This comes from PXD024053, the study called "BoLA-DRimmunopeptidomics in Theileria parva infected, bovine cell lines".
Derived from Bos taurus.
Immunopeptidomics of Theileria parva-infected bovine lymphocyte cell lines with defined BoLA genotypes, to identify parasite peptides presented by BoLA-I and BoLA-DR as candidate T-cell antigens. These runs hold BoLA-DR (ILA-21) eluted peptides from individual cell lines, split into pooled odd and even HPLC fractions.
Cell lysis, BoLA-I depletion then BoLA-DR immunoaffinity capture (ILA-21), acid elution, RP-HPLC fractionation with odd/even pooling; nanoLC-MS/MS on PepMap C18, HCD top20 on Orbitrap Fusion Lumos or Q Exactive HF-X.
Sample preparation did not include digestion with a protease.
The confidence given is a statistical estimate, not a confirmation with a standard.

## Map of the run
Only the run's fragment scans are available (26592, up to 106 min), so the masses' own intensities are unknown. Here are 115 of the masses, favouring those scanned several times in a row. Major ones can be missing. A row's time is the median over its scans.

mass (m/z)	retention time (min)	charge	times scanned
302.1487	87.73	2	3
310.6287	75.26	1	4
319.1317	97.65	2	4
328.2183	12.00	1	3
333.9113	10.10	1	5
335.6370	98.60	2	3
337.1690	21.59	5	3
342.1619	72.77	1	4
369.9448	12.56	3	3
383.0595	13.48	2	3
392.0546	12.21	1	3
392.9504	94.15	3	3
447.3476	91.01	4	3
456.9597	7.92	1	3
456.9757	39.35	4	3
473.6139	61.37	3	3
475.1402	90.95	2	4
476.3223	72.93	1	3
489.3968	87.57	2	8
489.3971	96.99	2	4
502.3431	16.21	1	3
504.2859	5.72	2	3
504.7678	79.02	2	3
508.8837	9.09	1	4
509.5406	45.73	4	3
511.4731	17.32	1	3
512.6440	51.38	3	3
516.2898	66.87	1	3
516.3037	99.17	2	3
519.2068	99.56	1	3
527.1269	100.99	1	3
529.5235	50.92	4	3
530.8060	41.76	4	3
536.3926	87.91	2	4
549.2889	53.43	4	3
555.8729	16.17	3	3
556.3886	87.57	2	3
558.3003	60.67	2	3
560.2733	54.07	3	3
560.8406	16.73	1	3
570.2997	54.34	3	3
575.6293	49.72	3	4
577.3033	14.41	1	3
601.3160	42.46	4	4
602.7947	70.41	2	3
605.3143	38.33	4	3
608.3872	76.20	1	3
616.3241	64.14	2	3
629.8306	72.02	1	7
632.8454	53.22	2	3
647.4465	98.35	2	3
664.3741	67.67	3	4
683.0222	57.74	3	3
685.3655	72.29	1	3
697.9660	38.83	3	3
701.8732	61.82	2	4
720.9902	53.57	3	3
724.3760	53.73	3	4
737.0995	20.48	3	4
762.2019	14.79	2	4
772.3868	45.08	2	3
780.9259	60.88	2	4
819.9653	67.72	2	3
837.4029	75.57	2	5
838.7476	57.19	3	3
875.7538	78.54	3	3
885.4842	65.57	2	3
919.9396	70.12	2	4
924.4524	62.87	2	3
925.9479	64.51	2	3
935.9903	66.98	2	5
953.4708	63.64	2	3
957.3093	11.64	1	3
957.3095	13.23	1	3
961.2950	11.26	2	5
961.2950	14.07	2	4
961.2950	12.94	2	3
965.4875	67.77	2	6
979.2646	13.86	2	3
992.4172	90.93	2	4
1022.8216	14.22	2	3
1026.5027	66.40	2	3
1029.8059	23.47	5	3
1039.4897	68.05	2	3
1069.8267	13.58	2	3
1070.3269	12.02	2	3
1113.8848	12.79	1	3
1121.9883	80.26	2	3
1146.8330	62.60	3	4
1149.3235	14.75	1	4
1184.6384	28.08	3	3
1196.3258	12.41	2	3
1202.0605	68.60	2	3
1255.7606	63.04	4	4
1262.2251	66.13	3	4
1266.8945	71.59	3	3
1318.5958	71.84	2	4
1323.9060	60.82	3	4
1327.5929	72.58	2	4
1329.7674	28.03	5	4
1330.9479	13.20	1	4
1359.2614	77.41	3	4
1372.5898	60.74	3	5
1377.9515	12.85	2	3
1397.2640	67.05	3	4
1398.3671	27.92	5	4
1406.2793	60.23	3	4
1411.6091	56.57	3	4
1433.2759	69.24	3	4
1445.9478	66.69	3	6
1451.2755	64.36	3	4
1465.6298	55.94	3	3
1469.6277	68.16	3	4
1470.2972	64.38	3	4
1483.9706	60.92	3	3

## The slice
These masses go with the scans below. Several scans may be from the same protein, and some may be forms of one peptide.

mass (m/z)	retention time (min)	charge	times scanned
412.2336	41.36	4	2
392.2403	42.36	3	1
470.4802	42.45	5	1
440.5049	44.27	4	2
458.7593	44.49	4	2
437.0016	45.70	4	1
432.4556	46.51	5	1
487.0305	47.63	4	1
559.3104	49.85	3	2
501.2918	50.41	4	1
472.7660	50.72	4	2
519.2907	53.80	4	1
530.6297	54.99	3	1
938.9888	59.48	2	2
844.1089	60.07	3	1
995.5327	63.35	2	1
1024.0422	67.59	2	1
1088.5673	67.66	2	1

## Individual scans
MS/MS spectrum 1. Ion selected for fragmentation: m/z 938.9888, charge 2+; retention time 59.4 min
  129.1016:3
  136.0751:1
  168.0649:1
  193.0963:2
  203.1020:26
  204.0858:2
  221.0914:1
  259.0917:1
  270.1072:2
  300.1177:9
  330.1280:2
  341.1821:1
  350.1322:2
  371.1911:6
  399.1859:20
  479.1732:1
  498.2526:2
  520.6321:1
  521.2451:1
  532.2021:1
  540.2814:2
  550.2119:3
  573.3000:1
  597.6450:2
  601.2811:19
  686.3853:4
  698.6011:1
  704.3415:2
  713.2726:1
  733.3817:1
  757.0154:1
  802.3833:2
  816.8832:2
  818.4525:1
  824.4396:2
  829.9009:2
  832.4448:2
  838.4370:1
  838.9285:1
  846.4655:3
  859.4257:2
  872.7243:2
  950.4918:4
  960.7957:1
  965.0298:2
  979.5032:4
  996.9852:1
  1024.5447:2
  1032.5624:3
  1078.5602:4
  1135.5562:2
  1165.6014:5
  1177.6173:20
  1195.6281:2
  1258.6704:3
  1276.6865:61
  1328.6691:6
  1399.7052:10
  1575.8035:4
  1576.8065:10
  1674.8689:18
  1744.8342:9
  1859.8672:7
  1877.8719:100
Candidates: {"FPEKAITYQVVPSDVPS": "confident, 99%"}
Protein: Eukaryotic translation initiation factor 2A (EIF2A, A0AAA9SB04)
Explained peaks: 203.1020 = y2, 601.2811 = y6, 573.3000 = b5, 686.3853 = b6, 950.4918 = b8, 1078.5602 = b9, 1177.6173 = b10, 1276.6865 = b11, 1575.8035 = b14, 1674.8689 = b15, 399.1859 = y4-H2O, 1258.6704 = b11-H2O, 300.1177 = internal PSD, 136.0751 = imm Y

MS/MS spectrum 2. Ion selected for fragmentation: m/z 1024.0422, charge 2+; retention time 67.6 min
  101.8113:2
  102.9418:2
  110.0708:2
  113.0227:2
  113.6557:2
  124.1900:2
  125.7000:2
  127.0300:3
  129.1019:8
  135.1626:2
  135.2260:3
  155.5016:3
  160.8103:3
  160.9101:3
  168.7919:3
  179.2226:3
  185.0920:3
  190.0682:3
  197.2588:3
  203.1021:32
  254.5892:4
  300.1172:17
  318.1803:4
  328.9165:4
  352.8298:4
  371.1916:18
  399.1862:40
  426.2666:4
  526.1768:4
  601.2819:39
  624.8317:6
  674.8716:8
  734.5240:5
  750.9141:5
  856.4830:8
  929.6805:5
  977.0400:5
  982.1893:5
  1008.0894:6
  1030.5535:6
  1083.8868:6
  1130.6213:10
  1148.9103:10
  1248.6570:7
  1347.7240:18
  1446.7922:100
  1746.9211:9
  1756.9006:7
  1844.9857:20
Against scan 1, the neutral mass is about 170.11 Da heavier. Recurring here: that scan's y2 and y6. Moved by the same mass: that scan's b6 to 856.4830 (b8 here), b9 to 1248.6570 (b11 here), b10 to 1347.7240 (b12 here), b11 to 1446.7922 (b13 here), b15 to 1844.9857 (b17 here).
Candidates: {"GIFPEKAITYQVVPSDVPS": "fairly confident, 90%"}
Protein: Eukaryotic translation initiation factor 2A (EIF2A, A0AAA9SB04)
Explained peaks: 203.1021 = y2, 601.2819 = y6, 318.1803 = b3, 856.4830 = b8, 1248.6570 = b11, 624.8317 = b11 2+, 1347.7240 = b12, 1446.7922 = b13, 1844.9857 = b17, 185.0920 = y2-H2O, 399.1862 = y4-H2O, 300.1172 = internal PSD

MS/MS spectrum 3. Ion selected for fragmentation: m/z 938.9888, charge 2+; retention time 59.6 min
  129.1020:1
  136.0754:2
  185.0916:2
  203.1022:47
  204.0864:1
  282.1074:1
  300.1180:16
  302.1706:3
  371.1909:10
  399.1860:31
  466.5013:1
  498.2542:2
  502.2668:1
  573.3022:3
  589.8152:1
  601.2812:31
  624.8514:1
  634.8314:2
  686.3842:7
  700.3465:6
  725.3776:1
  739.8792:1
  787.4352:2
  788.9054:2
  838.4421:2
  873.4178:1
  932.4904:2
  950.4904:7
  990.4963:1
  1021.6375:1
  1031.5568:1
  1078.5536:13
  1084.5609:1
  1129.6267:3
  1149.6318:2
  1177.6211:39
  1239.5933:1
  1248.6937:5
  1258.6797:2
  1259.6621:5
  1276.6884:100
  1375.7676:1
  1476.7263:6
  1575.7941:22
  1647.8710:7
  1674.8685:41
Same precursor as scan 1 and at about the same time. Shared peaks include scan 1's b8, b9, b10, b11, b14, b15, y2 and y6.
Candidates: {"FPEKAITYQVVPSDVPS": "confident, 99%"}
Protein: Eukaryotic translation initiation factor 2A (EIF2A, A0AAA9SB04)
Explained peaks: 203.1022 = y2, 302.1706 = y3, 601.2812 = y6, 700.3465 = y7, 502.2668 = b4, 573.3022 = b5, 686.3842 = b6, 787.4352 = b7, 950.4904 = b8, 1078.5536 = b9, 1177.6211 = b10, 1276.6884 = b11, 1575.7941 = b14, 1674.8685 = b15, 185.0916 = y2-H2O, 399.1860 = y4-H2O, 932.4904 = b8-H2O, 1258.6797 = b11-H2O, 1259.6621 = b11-NH3, 1149.6318 = a10, 1248.6937 = a11, 282.1074 = internal PSD-H2O, 300.1180 = internal PSD, 136.0754 = imm Y

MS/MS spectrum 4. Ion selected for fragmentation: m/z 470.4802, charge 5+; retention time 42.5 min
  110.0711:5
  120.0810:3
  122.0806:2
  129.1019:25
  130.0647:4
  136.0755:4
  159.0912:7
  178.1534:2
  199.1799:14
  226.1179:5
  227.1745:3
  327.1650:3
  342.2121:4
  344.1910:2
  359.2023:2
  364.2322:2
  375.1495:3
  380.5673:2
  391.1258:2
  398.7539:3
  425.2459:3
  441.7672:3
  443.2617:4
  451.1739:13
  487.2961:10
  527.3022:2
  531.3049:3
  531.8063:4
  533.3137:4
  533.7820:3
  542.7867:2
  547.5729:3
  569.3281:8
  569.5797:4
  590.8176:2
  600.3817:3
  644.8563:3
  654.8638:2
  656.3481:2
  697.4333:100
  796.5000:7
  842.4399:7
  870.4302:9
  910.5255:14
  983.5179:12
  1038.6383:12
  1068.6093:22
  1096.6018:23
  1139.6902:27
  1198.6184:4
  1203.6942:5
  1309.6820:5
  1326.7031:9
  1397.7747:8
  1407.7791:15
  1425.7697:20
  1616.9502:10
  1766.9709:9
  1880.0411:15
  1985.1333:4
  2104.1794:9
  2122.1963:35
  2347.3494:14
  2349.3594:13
Candidates: {"LIHAVRGYWLTNKVPIKRPS": "confident, 99%"}
Protein: CMP-N-acetylneuraminate-poly-alpha-2,8-sialyltransferase (ST8SIA4, Q6ZXC9)
Explained peaks: 359.2023 = y3, 487.2961 = y4, 600.3817 = y5, 697.4333 = y6, 796.5000 = y7, 398.7539 = y7 2+, 1038.6383 = y9, 1139.6902 = y10, 380.5673 = y10 3+, 1985.1333 = y17, 2122.1963 = y18, 425.2459 = y18 5+, 227.1745 = b2, 364.2322 = b3, 910.5255 = b8, 1096.6018 = b9, 2104.1794 = y18-H2O, 199.1799 = a2, 1068.6093 = a9, 342.2121 = internal NKV, 344.1910 = internal TNK, 443.2617 = internal TNKV, 110.0711 = imm H, 136.0755 = imm Y, 159.0912 = imm W

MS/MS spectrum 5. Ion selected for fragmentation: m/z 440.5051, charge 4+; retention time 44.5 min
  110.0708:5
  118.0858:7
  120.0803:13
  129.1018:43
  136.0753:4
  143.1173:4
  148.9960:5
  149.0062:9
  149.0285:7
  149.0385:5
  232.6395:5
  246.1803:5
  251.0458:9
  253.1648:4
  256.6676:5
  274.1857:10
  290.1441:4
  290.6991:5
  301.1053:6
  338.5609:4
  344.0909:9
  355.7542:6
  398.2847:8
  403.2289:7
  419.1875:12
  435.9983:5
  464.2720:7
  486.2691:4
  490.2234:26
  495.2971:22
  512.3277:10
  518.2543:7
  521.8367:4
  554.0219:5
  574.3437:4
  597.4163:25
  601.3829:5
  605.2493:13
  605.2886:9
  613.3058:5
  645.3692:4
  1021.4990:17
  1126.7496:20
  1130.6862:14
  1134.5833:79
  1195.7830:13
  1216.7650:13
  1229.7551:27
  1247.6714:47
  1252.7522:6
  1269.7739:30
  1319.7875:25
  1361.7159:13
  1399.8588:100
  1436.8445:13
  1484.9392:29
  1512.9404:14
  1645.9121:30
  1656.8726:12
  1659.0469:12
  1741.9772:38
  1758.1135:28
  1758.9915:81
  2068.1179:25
Candidates: {"IRKNILRFLDAERD": "confident, 99%"}
Protein: CMP-N-acetylneuraminate-poly-alpha-2,8-sialyltransferase (ST8SIA4, Q6ZXC9)
Explained peaks: 290.1441 = y2, 419.1875 = y3, 490.2234 = y4, 605.2493 = y5, 1021.4990 = y8, 1134.5833 = y9, 1247.6714 = y10, 1361.7159 = y11, 1645.9121 = y13, 398.2847 = b3, 512.3277 = b4, 256.6676 = b4 2+, 1269.7739 = b10, 253.1648 = b2-NH3, 495.2971 = b4-NH3, 1252.7522 = b10-NH3, 435.9983 = precursor-H2O 4+, 1758.9915 = precursor, 120.0803 = imm F

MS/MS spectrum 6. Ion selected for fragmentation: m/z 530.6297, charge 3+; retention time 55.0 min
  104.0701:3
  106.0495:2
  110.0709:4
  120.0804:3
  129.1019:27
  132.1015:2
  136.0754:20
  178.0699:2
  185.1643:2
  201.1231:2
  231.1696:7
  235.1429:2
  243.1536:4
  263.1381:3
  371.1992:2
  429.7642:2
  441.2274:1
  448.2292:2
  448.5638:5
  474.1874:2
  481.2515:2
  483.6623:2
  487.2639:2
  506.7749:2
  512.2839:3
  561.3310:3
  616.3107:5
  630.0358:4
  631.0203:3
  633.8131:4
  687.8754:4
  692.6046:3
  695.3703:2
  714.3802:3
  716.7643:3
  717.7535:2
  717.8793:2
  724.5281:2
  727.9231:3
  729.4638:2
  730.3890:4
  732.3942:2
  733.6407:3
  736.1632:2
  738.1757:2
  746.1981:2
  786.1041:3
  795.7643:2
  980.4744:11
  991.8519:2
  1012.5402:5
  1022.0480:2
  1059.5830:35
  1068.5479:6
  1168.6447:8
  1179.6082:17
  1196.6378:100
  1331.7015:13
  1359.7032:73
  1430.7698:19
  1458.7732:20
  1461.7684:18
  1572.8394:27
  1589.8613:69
Candidates: {"KSSFKPGDVIHYVL": "confident, 99%"}
Protein: CMP-N-acetylneuraminate-poly-alpha-2,8-sialyltransferase (ST8SIA4, Q6ZXC9)
Explained peaks: 132.1015 = y1, 231.1696 = y2, 1012.5402 = y9, 506.7749 = y9 2+, 687.8754 = y12 2+, 1461.7684 = y13, 732.3942 = b7, 1059.5830 = b10, 1196.6378 = b11, 1359.7032 = b12, 1458.7732 = b13, 1179.6082 = b11-NH3, 1168.6447 = a11, 1331.7015 = a12, 1430.7698 = a13, 1589.8613 = precursor, 235.1429 = internal YV-CO, 263.1381 = internal YV, 110.0709 = imm H, 120.0804 = imm F, 136.0754 = imm Y

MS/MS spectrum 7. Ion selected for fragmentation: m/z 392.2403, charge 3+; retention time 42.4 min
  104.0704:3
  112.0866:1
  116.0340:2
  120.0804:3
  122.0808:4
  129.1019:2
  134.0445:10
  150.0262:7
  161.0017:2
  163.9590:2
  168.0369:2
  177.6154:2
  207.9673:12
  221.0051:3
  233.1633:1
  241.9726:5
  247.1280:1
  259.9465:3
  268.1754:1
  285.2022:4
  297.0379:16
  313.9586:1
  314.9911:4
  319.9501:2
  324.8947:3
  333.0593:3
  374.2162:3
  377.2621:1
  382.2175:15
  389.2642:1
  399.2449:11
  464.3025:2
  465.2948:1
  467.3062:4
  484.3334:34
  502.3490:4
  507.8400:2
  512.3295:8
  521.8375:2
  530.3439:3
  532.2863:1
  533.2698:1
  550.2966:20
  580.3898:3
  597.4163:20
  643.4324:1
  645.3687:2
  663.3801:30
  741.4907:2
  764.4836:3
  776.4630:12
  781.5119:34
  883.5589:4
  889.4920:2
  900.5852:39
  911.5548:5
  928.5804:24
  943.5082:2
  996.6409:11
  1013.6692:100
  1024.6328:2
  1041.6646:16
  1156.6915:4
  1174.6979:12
Candidates: {"RKNILRFLD": "confident, 98%"}
Protein: CMP-N-acetylneuraminate-poly-alpha-2,8-sialyltransferase (ST8SIA4, Q6ZXC9)
Explained peaks: 134.0445 = y1, 247.1280 = y2, 550.2966 = y4, 663.3801 = y5, 776.4630 = y6, 285.2022 = b2, 399.2449 = b3, 512.3295 = b4, 781.5119 = b6, 928.5804 = b7, 1041.6646 = b8, 116.0340 = y1-H2O, 532.2863 = y4-H2O, 533.2698 = y4-NH3, 645.3687 = y5-H2O, 268.1754 = b2-NH3, 382.2175 = b3-NH3, 764.4836 = b6-NH3, 911.5548 = b7-NH3, 1024.6328 = b8-NH3, 484.3334 = a4, 900.5852 = a7, 1013.6692 = a8, 1174.6979 = precursor, 530.3439 = internal ILRF, 112.0866 = imm R-NH3, 120.0804 = imm F

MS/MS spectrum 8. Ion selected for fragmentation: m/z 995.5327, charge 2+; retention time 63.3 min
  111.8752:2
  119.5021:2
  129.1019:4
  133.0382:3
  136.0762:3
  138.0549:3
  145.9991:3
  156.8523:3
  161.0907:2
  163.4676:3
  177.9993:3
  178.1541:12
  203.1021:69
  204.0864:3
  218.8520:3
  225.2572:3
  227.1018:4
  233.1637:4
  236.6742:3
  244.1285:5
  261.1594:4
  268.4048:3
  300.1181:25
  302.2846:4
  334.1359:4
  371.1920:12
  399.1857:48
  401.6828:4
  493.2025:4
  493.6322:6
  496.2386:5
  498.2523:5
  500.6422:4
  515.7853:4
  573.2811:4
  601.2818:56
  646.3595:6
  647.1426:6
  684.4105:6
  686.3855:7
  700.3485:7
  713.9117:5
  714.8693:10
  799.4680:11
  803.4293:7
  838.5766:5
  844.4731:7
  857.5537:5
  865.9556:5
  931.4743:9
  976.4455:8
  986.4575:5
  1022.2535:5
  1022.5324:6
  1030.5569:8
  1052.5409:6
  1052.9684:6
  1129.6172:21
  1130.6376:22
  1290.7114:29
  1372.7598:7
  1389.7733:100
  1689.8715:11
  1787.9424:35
Against scan 2, this peptide measures about 57.02 Da lighter. The peaks in common include scan 2's y2 and y6. Moved by the same mass: that scan's b3 to 261.1594 (b2 here), b8 to 799.4680 (b7 here), b12 to 1290.7114 (b11 here), b13 to 1389.7733 (b12 here), b17 to 1787.9424 (b16 here).
Candidates: {"IFPEKAITYQVVPSDVPS": "fairly confident, 90%"}
Protein: Eukaryotic translation initiation factor 2A (EIF2A, A0AAA9SB04)
Explained peaks: 203.1021 = y2, 601.2818 = y6, 700.3485 = y7, 261.1594 = b2, 686.3855 = b6, 799.4680 = b7, 1290.7114 = b11, 1389.7733 = b12, 1787.9424 = b16, 399.1857 = y4-H2O, 1372.7598 = b12-NH3, 233.1637 = a2, 227.1018 = internal PE, 300.1181 = internal PSD, 496.2386 = internal PSDVP, 136.0762 = imm Y

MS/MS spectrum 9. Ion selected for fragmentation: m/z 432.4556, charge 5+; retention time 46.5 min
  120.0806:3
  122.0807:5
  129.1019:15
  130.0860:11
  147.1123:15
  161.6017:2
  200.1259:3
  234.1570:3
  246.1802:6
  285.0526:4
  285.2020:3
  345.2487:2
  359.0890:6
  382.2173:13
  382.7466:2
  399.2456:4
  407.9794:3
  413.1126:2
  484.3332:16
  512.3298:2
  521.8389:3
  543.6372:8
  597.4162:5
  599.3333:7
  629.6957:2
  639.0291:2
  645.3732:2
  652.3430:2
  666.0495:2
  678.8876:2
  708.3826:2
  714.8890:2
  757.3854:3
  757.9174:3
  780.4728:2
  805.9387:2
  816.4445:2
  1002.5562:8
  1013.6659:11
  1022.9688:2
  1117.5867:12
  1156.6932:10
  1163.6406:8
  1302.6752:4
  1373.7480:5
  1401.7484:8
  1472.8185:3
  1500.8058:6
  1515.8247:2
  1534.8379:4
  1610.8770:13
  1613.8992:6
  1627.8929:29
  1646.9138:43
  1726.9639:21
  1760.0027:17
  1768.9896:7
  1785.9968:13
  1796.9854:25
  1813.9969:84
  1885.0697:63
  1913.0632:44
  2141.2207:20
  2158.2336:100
Compared with scan 7, the neutral mass is about 983.54 Da heavier. The peaks in common include scan 7's b2, b3 and b4. Shifted by that mass: that scan's y1 to 1117.5867 (y10 here), y5 to 1646.9138 (y14 here), y6 to 1760.0027 (y15 here).
Candidates: {"RKNILRFLDAERDVSVVK": "confident, 99%"}
Protein: CMP-N-acetylneuraminate-poly-alpha-2,8-sialyltransferase (ST8SIA4, Q6ZXC9)
Explained peaks: 147.1123 = y1, 246.1802 = y2, 345.2487 = y3, 1002.5562 = y9, 1117.5867 = y10, 1646.9138 = y14, 1760.0027 = y15, 285.2020 = b2, 399.2456 = b3, 200.1259 = b3 2+, 512.3298 = b4, 1156.6932 = b9, 678.8876 = b11 2+, 1627.8929 = b13, 1726.9639 = b14, 1813.9969 = b15, 1913.0632 = b16, 129.1019 = y1-H2O, 130.0860 = y1-NH3, 1515.8247 = y13-H2O, 382.2173 = b3-NH3, 382.7466 = b6-NH3 2+, 1610.8770 = b13-NH3, 805.9387 = b13-NH3 2+, 1796.9854 = b15-NH3, 484.3332 = a4, 1785.9968 = a15, 1885.0697 = a16, 2158.2336 = precursor, 120.0806 = imm F

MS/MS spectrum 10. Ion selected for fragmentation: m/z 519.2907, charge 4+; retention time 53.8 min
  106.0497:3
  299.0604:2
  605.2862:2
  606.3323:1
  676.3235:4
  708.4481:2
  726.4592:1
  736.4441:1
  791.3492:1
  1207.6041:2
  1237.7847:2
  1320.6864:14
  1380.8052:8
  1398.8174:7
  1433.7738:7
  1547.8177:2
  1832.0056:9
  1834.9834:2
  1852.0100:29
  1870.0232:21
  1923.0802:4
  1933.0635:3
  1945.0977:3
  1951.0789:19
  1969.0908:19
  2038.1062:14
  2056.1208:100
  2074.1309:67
Candidates: {"EIRKNILRFLDAERDVS": "confident, 99%"}
Protein: CMP-N-acetylneuraminate-poly-alpha-2,8-sialyltransferase (ST8SIA4, Q6ZXC9)
Explained peaks: 106.0497 = y1, 605.2862 = y5, 676.3235 = y6, 791.3492 = y7, 1207.6041 = y10, 1320.6864 = y11, 1433.7738 = y12, 1547.8177 = y13, 1832.0056 = y15, 1945.0977 = y16, 1398.8174 = b11, 1870.0232 = b15, 1969.0908 = b16, 736.4441 = b6-H2O, 1380.8052 = b11-H2O, 1852.0100 = b15-H2O, 1951.0789 = b16-H2O, 2074.1309 = precursor

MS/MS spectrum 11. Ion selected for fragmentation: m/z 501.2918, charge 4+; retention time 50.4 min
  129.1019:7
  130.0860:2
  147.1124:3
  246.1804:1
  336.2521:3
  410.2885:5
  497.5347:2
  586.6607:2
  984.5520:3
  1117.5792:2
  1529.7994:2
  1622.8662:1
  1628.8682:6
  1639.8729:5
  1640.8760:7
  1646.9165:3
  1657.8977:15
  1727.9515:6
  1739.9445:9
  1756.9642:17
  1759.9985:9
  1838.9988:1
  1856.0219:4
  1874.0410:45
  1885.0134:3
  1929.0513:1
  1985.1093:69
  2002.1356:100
Against scan 9, this peptide measures about 156.10 Da lighter. Shared peaks include that scan's y1, y2, y10, y14 and y15. Shifted by that mass: scan 9's b15 to 1657.8977 (b14 here), b16 to 1756.9642 (b15 here).
Candidates: {"KNILRFLDAERDVSVVK": "fairly confident, 90%"}
Protein: CMP-N-acetylneuraminate-poly-alpha-2,8-sialyltransferase (ST8SIA4, Q6ZXC9)
Explained peaks: 147.1124 = y1, 246.1804 = y2, 1117.5792 = y10, 1646.9165 = y14, 1759.9985 = y15, 1874.0410 = y16, 1657.8977 = b14, 1756.9642 = b15, 1856.0219 = b16, 129.1019 = y1-H2O, 130.0860 = y1-NH3, 984.5520 = y9-H2O, 1639.8729 = b14-H2O, 1640.8760 = b14-NH3, 1739.9445 = b15-NH3, 1838.9988 = b16-NH3, 2002.1356 = precursor

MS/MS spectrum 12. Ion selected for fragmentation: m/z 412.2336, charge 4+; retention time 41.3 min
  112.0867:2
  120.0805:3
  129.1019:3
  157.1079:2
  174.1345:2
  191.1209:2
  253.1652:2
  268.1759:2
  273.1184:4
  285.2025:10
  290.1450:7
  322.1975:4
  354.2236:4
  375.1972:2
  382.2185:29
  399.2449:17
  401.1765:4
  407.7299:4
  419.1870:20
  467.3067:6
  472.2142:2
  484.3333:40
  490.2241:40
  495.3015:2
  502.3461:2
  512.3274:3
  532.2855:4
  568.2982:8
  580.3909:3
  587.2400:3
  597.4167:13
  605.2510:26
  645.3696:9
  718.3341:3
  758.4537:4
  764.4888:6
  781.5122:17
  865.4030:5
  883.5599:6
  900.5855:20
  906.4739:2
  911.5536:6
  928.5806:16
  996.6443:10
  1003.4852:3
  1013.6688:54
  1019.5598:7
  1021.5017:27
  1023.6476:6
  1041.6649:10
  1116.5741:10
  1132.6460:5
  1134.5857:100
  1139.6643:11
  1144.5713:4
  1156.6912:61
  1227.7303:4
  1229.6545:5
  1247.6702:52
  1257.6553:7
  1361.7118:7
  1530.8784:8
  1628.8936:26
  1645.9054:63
Compared with scan 5, this peptide measures about 113.09 Da lighter. Recurring here: scan 5's y2, y3, y4, y5, y8, y9, y10 and y11. Shifted by that mass: that scan's b3 to 285.2025 (b2 here), b4 to 399.2449 (b3 here), b10 to 1156.6912 (b9 here).
Candidates: {"RKNILRFLDAERD": "confident, 99%"}
Protein: CMP-N-acetylneuraminate-poly-alpha-2,8-sialyltransferase (ST8SIA4, Q6ZXC9)
Explained peaks: 290.1450 = y2, 419.1870 = y3, 490.2241 = y4, 605.2510 = y5, 718.3341 = y6, 865.4030 = y7, 1021.5017 = y8, 1134.5857 = y9, 1247.6702 = y10, 1361.7118 = y11, 285.2025 = b2, 399.2449 = b3, 512.3274 = b4, 781.5122 = b6, 928.5806 = b7, 1041.6649 = b8, 1156.6912 = b9, 1227.7303 = b10, 273.1184 = y2-NH3, 401.1765 = y3-H2O, 472.2142 = y4-H2O, 587.2400 = y5-H2O, 1003.4852 = y8-H2O, 1116.5741 = y9-H2O, 1229.6545 = y10-H2O, 268.1759 = b2-NH3, 382.2185 = b3-NH3, 191.1209 = b3-H2O 2+, 495.3015 = b4-NH3, 764.4888 = b6-NH3, 911.5536 = b7-NH3, 1023.6476 = b8-H2O, 1139.6643 = b9-NH3, 484.3333 = a4, 900.5855 = a7, 1013.6688 = a8, 407.7299 = precursor-H2O 4+, 1645.9054 = precursor, 532.2855 = internal RFLD, 112.0867 = imm R-NH3, 120.0805 = imm F

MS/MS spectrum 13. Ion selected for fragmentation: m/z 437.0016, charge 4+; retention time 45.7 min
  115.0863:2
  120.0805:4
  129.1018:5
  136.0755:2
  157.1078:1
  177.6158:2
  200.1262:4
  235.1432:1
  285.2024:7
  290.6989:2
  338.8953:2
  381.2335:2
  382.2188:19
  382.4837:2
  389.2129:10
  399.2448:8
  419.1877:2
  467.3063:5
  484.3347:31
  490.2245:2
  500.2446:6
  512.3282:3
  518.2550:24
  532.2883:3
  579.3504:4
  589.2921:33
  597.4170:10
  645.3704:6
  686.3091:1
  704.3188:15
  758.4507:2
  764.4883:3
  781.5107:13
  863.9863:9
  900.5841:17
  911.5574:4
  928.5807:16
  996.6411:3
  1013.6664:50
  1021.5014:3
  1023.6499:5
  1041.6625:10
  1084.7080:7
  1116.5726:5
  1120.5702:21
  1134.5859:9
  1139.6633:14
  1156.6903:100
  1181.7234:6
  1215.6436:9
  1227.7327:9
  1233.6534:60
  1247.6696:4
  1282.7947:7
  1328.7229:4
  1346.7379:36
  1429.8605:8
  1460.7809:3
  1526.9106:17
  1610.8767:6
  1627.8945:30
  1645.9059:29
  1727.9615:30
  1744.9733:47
Relative to scan 12, the neutral mass is about 99.07 Da heavier. Recurring here: scan 12's b2, b3, b4, b6, b7, b8, b9 and b10. Shifted by that mass: that scan's y2 to 389.2129 (y3 here), y3 to 518.2550 (y4 here), y4 to 589.2921 (y5 here), y5 to 704.3188 (y6 here), y8 to 1120.5702 (y9 here).
Candidates: {"RKNILRFLDAERDV": "confident, 99%"}
Protein: CMP-N-acetylneuraminate-poly-alpha-2,8-sialyltransferase (ST8SIA4, Q6ZXC9)
Explained peaks: 389.2129 = y3, 518.2550 = y4, 589.2921 = y5, 704.3188 = y6, 1120.5702 = y9, 1233.6534 = y10, 1346.7379 = y11, 1460.7809 = y12, 285.2024 = b2, 399.2448 = b3, 200.1262 = b3 2+, 512.3282 = b4, 781.5107 = b6, 928.5807 = b7, 1041.6625 = b8, 1156.6903 = b9, 1227.7327 = b10, 1627.8945 = b13, 500.2446 = y4-H2O, 686.3091 = y6-H2O, 1215.6436 = y10-H2O, 1328.7229 = y11-H2O, 381.2335 = b3-H2O, 382.2188 = b3-NH3, 764.4883 = b6-NH3, 911.5574 = b7-NH3, 1023.6499 = b8-H2O, 1139.6633 = b9-NH3, 1610.8767 = b13-NH3, 484.3347 = a4, 900.5841 = a7, 1013.6664 = a8, 1744.9733 = precursor, 532.2883 = internal RFLD, 120.0805 = imm F

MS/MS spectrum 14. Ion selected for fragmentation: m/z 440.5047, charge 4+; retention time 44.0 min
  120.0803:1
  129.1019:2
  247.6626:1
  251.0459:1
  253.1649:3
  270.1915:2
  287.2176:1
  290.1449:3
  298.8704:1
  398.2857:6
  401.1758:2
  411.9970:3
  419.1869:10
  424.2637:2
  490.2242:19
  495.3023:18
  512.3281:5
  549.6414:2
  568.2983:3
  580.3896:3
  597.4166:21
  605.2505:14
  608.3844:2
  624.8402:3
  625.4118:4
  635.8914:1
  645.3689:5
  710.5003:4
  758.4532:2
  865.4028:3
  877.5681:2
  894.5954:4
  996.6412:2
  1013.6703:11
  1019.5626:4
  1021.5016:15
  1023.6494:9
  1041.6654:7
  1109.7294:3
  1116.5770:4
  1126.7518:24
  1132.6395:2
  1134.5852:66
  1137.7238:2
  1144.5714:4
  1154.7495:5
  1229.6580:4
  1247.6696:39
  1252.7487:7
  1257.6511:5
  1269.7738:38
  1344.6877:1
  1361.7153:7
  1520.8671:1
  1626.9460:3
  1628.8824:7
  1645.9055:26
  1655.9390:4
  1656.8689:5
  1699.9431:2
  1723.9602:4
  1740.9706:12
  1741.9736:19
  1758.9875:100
Same precursor as scan 5. The peaks in common include that scan's y3, y4, y5, y8, y9, y10, y11 and y13.
Candidates: {"IRKNILRFLDAERD": "confident, 99%"}
Protein: CMP-N-acetylneuraminate-poly-alpha-2,8-sialyltransferase (ST8SIA4, Q6ZXC9)
Explained peaks: 290.1449 = y2, 419.1869 = y3, 490.2242 = y4, 605.2505 = y5, 865.4028 = y7, 1021.5016 = y8, 1134.5852 = y9, 1247.6696 = y10, 1361.7153 = y11, 1645.9055 = y13, 270.1915 = b2, 398.2857 = b3, 512.3281 = b4, 625.4118 = b5, 894.5954 = b7, 298.8704 = b7 3+, 1041.6654 = b8, 1154.7495 = b9, 1269.7738 = b10, 401.1758 = y3-H2O, 1116.5770 = y9-H2O, 1229.6580 = y10-H2O, 1344.6877 = y11-NH3, 1628.8824 = y13-NH3, 253.1649 = b2-NH3, 495.3023 = b4-NH3, 247.6626 = b4-H2O 2+, 608.3844 = b5-NH3, 877.5681 = b7-NH3, 1023.6494 = b8-H2O, 1137.7238 = b9-NH3, 1252.7487 = b10-NH3, 597.4166 = a5, 1013.6703 = a8, 1126.7518 = a9, 1758.9875 = precursor, 120.0803 = imm F

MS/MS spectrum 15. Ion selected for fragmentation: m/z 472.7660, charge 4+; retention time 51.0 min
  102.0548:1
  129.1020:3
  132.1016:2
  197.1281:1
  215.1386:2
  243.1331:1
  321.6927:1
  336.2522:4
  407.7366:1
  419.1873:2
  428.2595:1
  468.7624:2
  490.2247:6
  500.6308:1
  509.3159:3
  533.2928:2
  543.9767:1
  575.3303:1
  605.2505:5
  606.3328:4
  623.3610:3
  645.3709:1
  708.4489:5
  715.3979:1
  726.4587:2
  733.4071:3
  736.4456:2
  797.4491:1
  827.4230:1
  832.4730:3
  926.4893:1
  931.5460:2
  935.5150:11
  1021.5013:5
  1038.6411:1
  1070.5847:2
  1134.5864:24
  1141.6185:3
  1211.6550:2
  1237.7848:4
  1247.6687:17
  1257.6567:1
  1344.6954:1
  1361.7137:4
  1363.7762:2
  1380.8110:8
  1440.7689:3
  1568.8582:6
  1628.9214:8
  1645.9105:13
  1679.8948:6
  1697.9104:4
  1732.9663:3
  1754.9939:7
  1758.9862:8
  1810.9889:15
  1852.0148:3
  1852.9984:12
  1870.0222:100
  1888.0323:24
Against scan 5, this peptide measures about 129.04 Da heavier. Recurring here: that scan's y3, y4, y5, y8, y9, y10, y11 and y13.
Candidates: {"EIRKNILRFLDAERD": "confident, 99%"}
Protein: CMP-N-acetylneuraminate-poly-alpha-2,8-sialyltransferase (ST8SIA4, Q6ZXC9)
Explained peaks: 419.1873 = y3, 490.2247 = y4, 605.2505 = y5, 1021.5013 = y8, 1134.5864 = y9, 1247.6687 = y10, 1361.7137 = y11, 1645.9105 = y13, 1758.9862 = y14, 243.1331 = b2, 1754.9939 = b14, 1344.6954 = y11-NH3, 509.3159 = b4-H2O, 623.3610 = b5-H2O, 736.4456 = b6-H2O, 1380.8110 = b11-H2O, 102.0548 = a1, 215.1386 = a2, 1888.0323 = precursor

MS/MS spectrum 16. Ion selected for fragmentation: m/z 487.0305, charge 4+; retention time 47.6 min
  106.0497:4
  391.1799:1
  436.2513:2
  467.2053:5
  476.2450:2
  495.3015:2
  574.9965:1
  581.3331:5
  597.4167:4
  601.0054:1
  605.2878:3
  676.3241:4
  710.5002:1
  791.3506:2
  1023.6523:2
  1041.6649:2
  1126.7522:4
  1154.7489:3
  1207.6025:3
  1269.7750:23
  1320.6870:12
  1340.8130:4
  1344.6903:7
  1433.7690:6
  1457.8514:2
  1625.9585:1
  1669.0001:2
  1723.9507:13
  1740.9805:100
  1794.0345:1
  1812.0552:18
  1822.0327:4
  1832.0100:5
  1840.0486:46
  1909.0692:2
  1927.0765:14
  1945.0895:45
Against scan 10, the neutral mass is about 129.04 Da lighter. Shared peaks include scan 10's y1, y5, y6, y7, y10, y11, y12 and y15. Shifted by that mass: that scan's b11 to 1269.7750 (b10 here), b15 to 1740.9805 (b14 here), b16 to 1840.0486 (b15 here).
Candidates: {"IRKNILRFLDAERDVS": "confident, 99%"}
Protein: CMP-N-acetylneuraminate-poly-alpha-2,8-sialyltransferase (ST8SIA4, Q6ZXC9)
Explained peaks: 106.0497 = y1, 476.2450 = y4, 605.2878 = y5, 676.3241 = y6, 791.3506 = y7, 1207.6025 = y10, 1320.6870 = y11, 1433.7690 = y12, 1832.0100 = y15, 1041.6649 = b8, 1154.7489 = b9, 1269.7750 = b10, 1340.8130 = b11, 1625.9585 = b13, 1740.9805 = b14, 1840.0486 = b15, 495.3015 = b4-NH3, 1023.6523 = b8-H2O, 1723.9507 = b14-NH3, 1822.0327 = b15-H2O, 1126.7522 = a9, 1812.0552 = a15, 1945.0895 = precursor

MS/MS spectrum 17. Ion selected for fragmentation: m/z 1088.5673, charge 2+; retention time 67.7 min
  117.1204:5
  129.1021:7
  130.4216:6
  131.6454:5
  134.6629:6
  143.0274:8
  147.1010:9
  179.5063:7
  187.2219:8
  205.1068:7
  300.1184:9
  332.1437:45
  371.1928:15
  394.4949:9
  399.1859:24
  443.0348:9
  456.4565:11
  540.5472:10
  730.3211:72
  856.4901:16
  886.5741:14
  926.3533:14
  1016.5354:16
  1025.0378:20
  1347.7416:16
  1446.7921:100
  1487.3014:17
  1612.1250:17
Compared with scan 2, the neutral mass is about 129.05 Da heavier. The peaks in common include scan 2's b8 and b13. Shifted by that mass: scan 2's y2 to 332.1437 (y3 here), y6 to 730.3211 (y7 here).
Candidates: {"GIFPEKAITYQVVPSDVPSE": "tentative, 60%", "something unlisted": "tentative, 40%"}
Protein: Eukaryotic translation initiation factor 2A (EIF2A, A0AAA9SB04), if the peptide is right
Explained peaks: 332.1437 = y3, 730.3211 = y7, 856.4901 = b8, 1446.7921 = b13, 300.1184 = internal PSD, 399.1859 = internal VPSD

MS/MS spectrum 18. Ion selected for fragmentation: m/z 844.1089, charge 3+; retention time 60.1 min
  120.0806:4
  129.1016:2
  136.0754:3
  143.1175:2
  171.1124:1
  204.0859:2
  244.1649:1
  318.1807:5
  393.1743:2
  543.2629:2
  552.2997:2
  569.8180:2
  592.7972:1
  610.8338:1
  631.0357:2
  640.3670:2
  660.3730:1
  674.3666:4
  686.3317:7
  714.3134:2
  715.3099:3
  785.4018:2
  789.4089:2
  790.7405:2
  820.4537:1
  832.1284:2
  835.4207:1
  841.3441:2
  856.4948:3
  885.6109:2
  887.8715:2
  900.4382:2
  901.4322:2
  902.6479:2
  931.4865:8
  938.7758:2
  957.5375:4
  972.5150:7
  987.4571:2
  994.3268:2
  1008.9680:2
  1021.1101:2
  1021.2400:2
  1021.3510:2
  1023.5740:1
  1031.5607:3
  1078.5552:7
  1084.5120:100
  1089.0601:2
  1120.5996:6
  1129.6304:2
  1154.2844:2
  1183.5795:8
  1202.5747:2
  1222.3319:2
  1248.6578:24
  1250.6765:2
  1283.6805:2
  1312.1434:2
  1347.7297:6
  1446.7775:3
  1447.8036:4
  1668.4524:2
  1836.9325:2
Compared with scan 2, this peptide measures about 483.24 Da heavier. The peaks in common include that scan's b3, b8, b11 and b12. Moved by the same mass: scan 2's y2 to 686.3317 (y6 here), y6 to 1084.5120 (y10 here).
Candidates: {"GIFPEKAITYQVVPSDVPSEEPK": "confident, 99%"}
Protein: Eukaryotic translation initiation factor 2A (EIF2A, A0AAA9SB04)
Explained peaks: 244.1649 = y2, 686.3317 = y6, 785.4018 = y7, 987.4571 = y9, 1084.5120 = y10, 1183.5795 = y11, 171.1124 = b2, 318.1807 = b3, 856.4948 = b8, 957.5375 = b9, 1120.5996 = b10, 1248.6578 = b11, 1347.7297 = b12, 674.3666 = b12 2+, 129.1016 = y1-H2O, 143.1175 = a2, 393.1743 = internal TYQ, 640.3670 = internal PEKAIT, 120.0806 = imm F, 136.0754 = imm Y

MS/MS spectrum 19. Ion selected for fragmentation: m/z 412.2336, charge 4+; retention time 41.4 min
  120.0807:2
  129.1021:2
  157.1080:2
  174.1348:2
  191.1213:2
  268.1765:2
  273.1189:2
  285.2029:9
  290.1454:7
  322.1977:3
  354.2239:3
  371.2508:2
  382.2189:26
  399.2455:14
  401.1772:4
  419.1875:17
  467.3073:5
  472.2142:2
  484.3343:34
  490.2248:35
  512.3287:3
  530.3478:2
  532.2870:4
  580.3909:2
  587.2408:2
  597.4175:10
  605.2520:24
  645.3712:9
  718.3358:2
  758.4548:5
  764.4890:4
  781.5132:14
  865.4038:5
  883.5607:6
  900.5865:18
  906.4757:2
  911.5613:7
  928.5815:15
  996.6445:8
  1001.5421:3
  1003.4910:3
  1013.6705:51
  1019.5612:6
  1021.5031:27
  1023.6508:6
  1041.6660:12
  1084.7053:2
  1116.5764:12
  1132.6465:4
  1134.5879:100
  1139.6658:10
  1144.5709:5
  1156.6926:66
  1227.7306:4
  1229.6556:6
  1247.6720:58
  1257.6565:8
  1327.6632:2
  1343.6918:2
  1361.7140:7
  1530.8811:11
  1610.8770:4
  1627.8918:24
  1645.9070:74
The same precursor as scan 12 and at about the same time. Recurring here: that scan's y4, y5, y6, y7, y8, y9, y10 and y11.
Candidates: {"RKNILRFLDAERD": "confident, 99%"}
Protein: CMP-N-acetylneuraminate-poly-alpha-2,8-sialyltransferase (ST8SIA4, Q6ZXC9)
Explained peaks: 290.1454 = y2, 419.1875 = y3, 490.2248 = y4, 605.2520 = y5, 718.3358 = y6, 865.4038 = y7, 1021.5031 = y8, 1134.5879 = y9, 1247.6720 = y10, 1361.7140 = y11, 285.2029 = b2, 399.2455 = b3, 512.3287 = b4, 781.5132 = b6, 928.5815 = b7, 1041.6660 = b8, 1156.6926 = b9, 1227.7306 = b10, 273.1189 = y2-NH3, 401.1772 = y3-H2O, 472.2142 = y4-H2O, 587.2408 = y5-H2O, 1003.4910 = y8-H2O, 1116.5764 = y9-H2O, 1229.6556 = y10-H2O, 268.1765 = b2-NH3, 382.2189 = b3-NH3, 191.1213 = b3-H2O 2+, 764.4890 = b6-NH3, 911.5613 = b7-NH3, 1023.6508 = b8-H2O, 1139.6658 = b9-NH3, 371.2508 = a3, 484.3343 = a4, 900.5865 = a7, 1013.6705 = a8, 1645.9070 = precursor, 530.3478 = internal ILRF, 532.2870 = internal RFLD, 120.0807 = imm F

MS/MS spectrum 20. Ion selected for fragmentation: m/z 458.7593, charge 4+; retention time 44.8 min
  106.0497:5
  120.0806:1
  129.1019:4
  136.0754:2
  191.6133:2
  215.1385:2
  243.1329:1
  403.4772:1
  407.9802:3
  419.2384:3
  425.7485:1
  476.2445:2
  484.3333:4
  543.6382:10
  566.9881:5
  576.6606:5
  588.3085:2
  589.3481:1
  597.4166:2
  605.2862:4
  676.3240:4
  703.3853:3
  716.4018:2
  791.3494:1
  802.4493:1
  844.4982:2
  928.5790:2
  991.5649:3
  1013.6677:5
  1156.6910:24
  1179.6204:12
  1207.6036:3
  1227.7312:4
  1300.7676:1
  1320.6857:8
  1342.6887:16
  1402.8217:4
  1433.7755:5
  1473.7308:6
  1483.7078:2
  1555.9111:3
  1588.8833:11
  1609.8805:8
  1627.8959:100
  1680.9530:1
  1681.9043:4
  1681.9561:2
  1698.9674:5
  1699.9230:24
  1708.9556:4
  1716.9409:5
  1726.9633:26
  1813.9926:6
Relative to scan 13, the neutral mass is about 87.03 Da heavier. Recurring here: that scan's b7, b9, b10 and b13. Moved by the same mass: that scan's y3 to 476.2445 (y4 here), y4 to 605.2862 (y5 here), y5 to 676.3240 (y6 here), y6 to 791.3494 (y7 here), y9 to 1207.6036 (y10 here).
Candidates: {"RKNILRFLDAERDVS": "confident, 99%"}
Protein: CMP-N-acetylneuraminate-poly-alpha-2,8-sialyltransferase (ST8SIA4, Q6ZXC9)
Explained peaks: 106.0497 = y1, 476.2445 = y4, 605.2862 = y5, 676.3240 = y6, 791.3494 = y7, 1207.6036 = y10, 1320.6857 = y11, 1433.7755 = y12, 928.5790 = b7, 1156.6910 = b9, 1227.7312 = b10, 1627.8959 = b13, 1726.9633 = b14, 191.6133 = b3-NH3 2+, 1609.8805 = b13-H2O, 1708.9556 = b14-H2O, 1698.9674 = a14, 120.0806 = imm F
Another precursor seems to contribute: LENMYGMFKKVNARE, charge 4, m/z 458.23; its peaks: 243.1329 = b2, 588.3085 = y5, 716.4018 = y6, 844.4982 = y7, 991.5649 = y8, 1179.6204 = y10, 1342.6887 = y11, 1473.7308 = y12

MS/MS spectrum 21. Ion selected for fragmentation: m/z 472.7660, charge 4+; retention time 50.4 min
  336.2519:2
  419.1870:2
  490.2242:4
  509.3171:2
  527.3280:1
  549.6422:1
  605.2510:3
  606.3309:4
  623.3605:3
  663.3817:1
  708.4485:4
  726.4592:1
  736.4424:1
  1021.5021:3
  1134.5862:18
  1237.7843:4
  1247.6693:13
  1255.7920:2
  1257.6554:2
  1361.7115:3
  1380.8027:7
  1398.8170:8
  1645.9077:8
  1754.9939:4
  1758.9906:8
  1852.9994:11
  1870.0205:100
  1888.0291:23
Same precursor as scan 15. Shared peaks include scan 15's y4, y5, y8, y9, y10, y11, y13 and y14.
Candidates: {"EIRKNILRFLDAERD": "confident, 99%"}
Protein: CMP-N-acetylneuraminate-poly-alpha-2,8-sialyltransferase (ST8SIA4, Q6ZXC9)
Explained peaks: 419.1870 = y3, 490.2242 = y4, 605.2510 = y5, 1021.5021 = y8, 1134.5862 = y9, 1247.6693 = y10, 1361.7115 = y11, 1645.9077 = y13, 1758.9906 = y14, 527.3280 = b4, 1398.8170 = b11, 1754.9939 = b14, 509.3171 = b4-H2O, 623.3605 = b5-H2O, 736.4424 = b6-H2O, 1380.8027 = b11-H2O, 1888.0291 = precursor

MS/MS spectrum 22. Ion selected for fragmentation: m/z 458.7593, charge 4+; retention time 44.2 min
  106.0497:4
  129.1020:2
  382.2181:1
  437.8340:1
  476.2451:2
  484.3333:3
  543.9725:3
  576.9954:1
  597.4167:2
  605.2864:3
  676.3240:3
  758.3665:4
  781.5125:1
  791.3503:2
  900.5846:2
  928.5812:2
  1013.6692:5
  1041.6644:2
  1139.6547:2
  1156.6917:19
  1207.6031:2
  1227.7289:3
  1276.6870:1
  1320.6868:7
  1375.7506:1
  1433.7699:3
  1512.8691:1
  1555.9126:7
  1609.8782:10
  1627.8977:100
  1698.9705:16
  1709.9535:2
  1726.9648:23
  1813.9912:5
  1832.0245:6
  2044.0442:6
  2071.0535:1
Same precursor as scan 20. Shared peaks include scan 20's y1, y4, y5, y6, y7, y10, y11 and y12.
Candidates: {"RKNILRFLDAERDVS": "confident, 99%"}
Protein: CMP-N-acetylneuraminate-poly-alpha-2,8-sialyltransferase (ST8SIA4, Q6ZXC9)
Explained peaks: 106.0497 = y1, 476.2451 = y4, 605.2864 = y5, 676.3240 = y6, 791.3503 = y7, 1207.6031 = y10, 1320.6868 = y11, 1433.7699 = y12, 781.5125 = b6, 928.5812 = b7, 1041.6644 = b8, 1156.6917 = b9, 1227.7289 = b10, 1512.8691 = b12, 1627.8977 = b13, 1726.9648 = b14, 382.2181 = b3-NH3, 1139.6547 = b9-NH3, 1609.8782 = b13-H2O, 1709.9535 = b14-NH3, 900.5846 = a7, 1013.6692 = a8, 1698.9705 = a14

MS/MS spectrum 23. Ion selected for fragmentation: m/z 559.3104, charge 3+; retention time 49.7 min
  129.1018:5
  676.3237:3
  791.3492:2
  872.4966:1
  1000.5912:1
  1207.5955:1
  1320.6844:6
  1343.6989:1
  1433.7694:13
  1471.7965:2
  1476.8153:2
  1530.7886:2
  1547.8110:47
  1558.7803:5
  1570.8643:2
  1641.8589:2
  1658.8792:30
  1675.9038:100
Compared with scan 20, the neutral mass is about 156.10 Da lighter. Recurring here: scan 20's y6, y7, y10, y11 and y12. Shifted by that mass: scan 20's b9 to 1000.5912 (b8 here), b13 to 1471.7965 (b12 here), b14 to 1570.8643 (b13 here).
Candidates: {"KNILRFLDAERDVS": "confident, 99%"}
Protein: CMP-N-acetylneuraminate-poly-alpha-2,8-sialyltransferase (ST8SIA4, Q6ZXC9)
Explained peaks: 676.3237 = y6, 791.3492 = y7, 1207.5955 = y10, 1320.6844 = y11, 1433.7694 = y12, 1547.8110 = y13, 1000.5912 = b8, 1471.7965 = b12, 1570.8643 = b13, 1530.7886 = y13-NH3, 1675.9038 = precursor

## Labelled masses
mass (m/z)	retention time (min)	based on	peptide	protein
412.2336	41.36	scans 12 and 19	RKNILRFLDAERD	ST8SIA4
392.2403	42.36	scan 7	RKNILRFLD	ST8SIA4
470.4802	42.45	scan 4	LIHAVRGYWLTNKVPIKRPS	ST8SIA4
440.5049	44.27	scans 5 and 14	IRKNILRFLDAERD	ST8SIA4
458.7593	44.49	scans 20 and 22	RKNILRFLDAERDVS	ST8SIA4
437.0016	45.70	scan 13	RKNILRFLDAERDV	ST8SIA4
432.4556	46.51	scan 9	RKNILRFLDAERDVSVVK	ST8SIA4
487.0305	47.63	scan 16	IRKNILRFLDAERDVS	ST8SIA4
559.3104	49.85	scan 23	KNILRFLDAERDVS	ST8SIA4
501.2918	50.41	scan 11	KNILRFLDAERDVSVVK	ST8SIA4
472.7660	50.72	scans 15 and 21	EIRKNILRFLDAERD	ST8SIA4
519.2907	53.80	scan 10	EIRKNILRFLDAERDVS	ST8SIA4
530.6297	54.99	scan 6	KSSFKPGDVIHYVL	ST8SIA4
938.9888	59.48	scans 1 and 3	FPEKAITYQVVPSDVPS	EIF2A
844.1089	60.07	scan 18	GIFPEKAITYQVVPSDVPSEEPK	EIF2A
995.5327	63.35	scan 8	IFPEKAITYQVVPSDVPS	EIF2A
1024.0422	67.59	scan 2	GIFPEKAITYQVVPSDVPS	EIF2A
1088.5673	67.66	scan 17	GIFPEKAITYQVVPSDVPSE (uncertain)	EIF2A, if the peptide is right

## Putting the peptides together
- Scans 1, 2, 3, 8 and 18: 4 peptides of Eukaryotic translation initiation factor 2A (EIF2A, A0AAA9SB04). These scans cover residues 419-441 of its 613 residues. Scan 17 may belong here too.
- Scans 4, 5, 6, 7, 9, 10, 11, 12, 13, 14, 15, 16, 19, 20, 21, 22 and 23: 13 peptides of CMP-N-acetylneuraminate-poly-alpha-2,8-sialyltransferase (ST8SIA4, Q6ZXC9). These scans cover residues 80-112 and 260-279 of its 359 residues.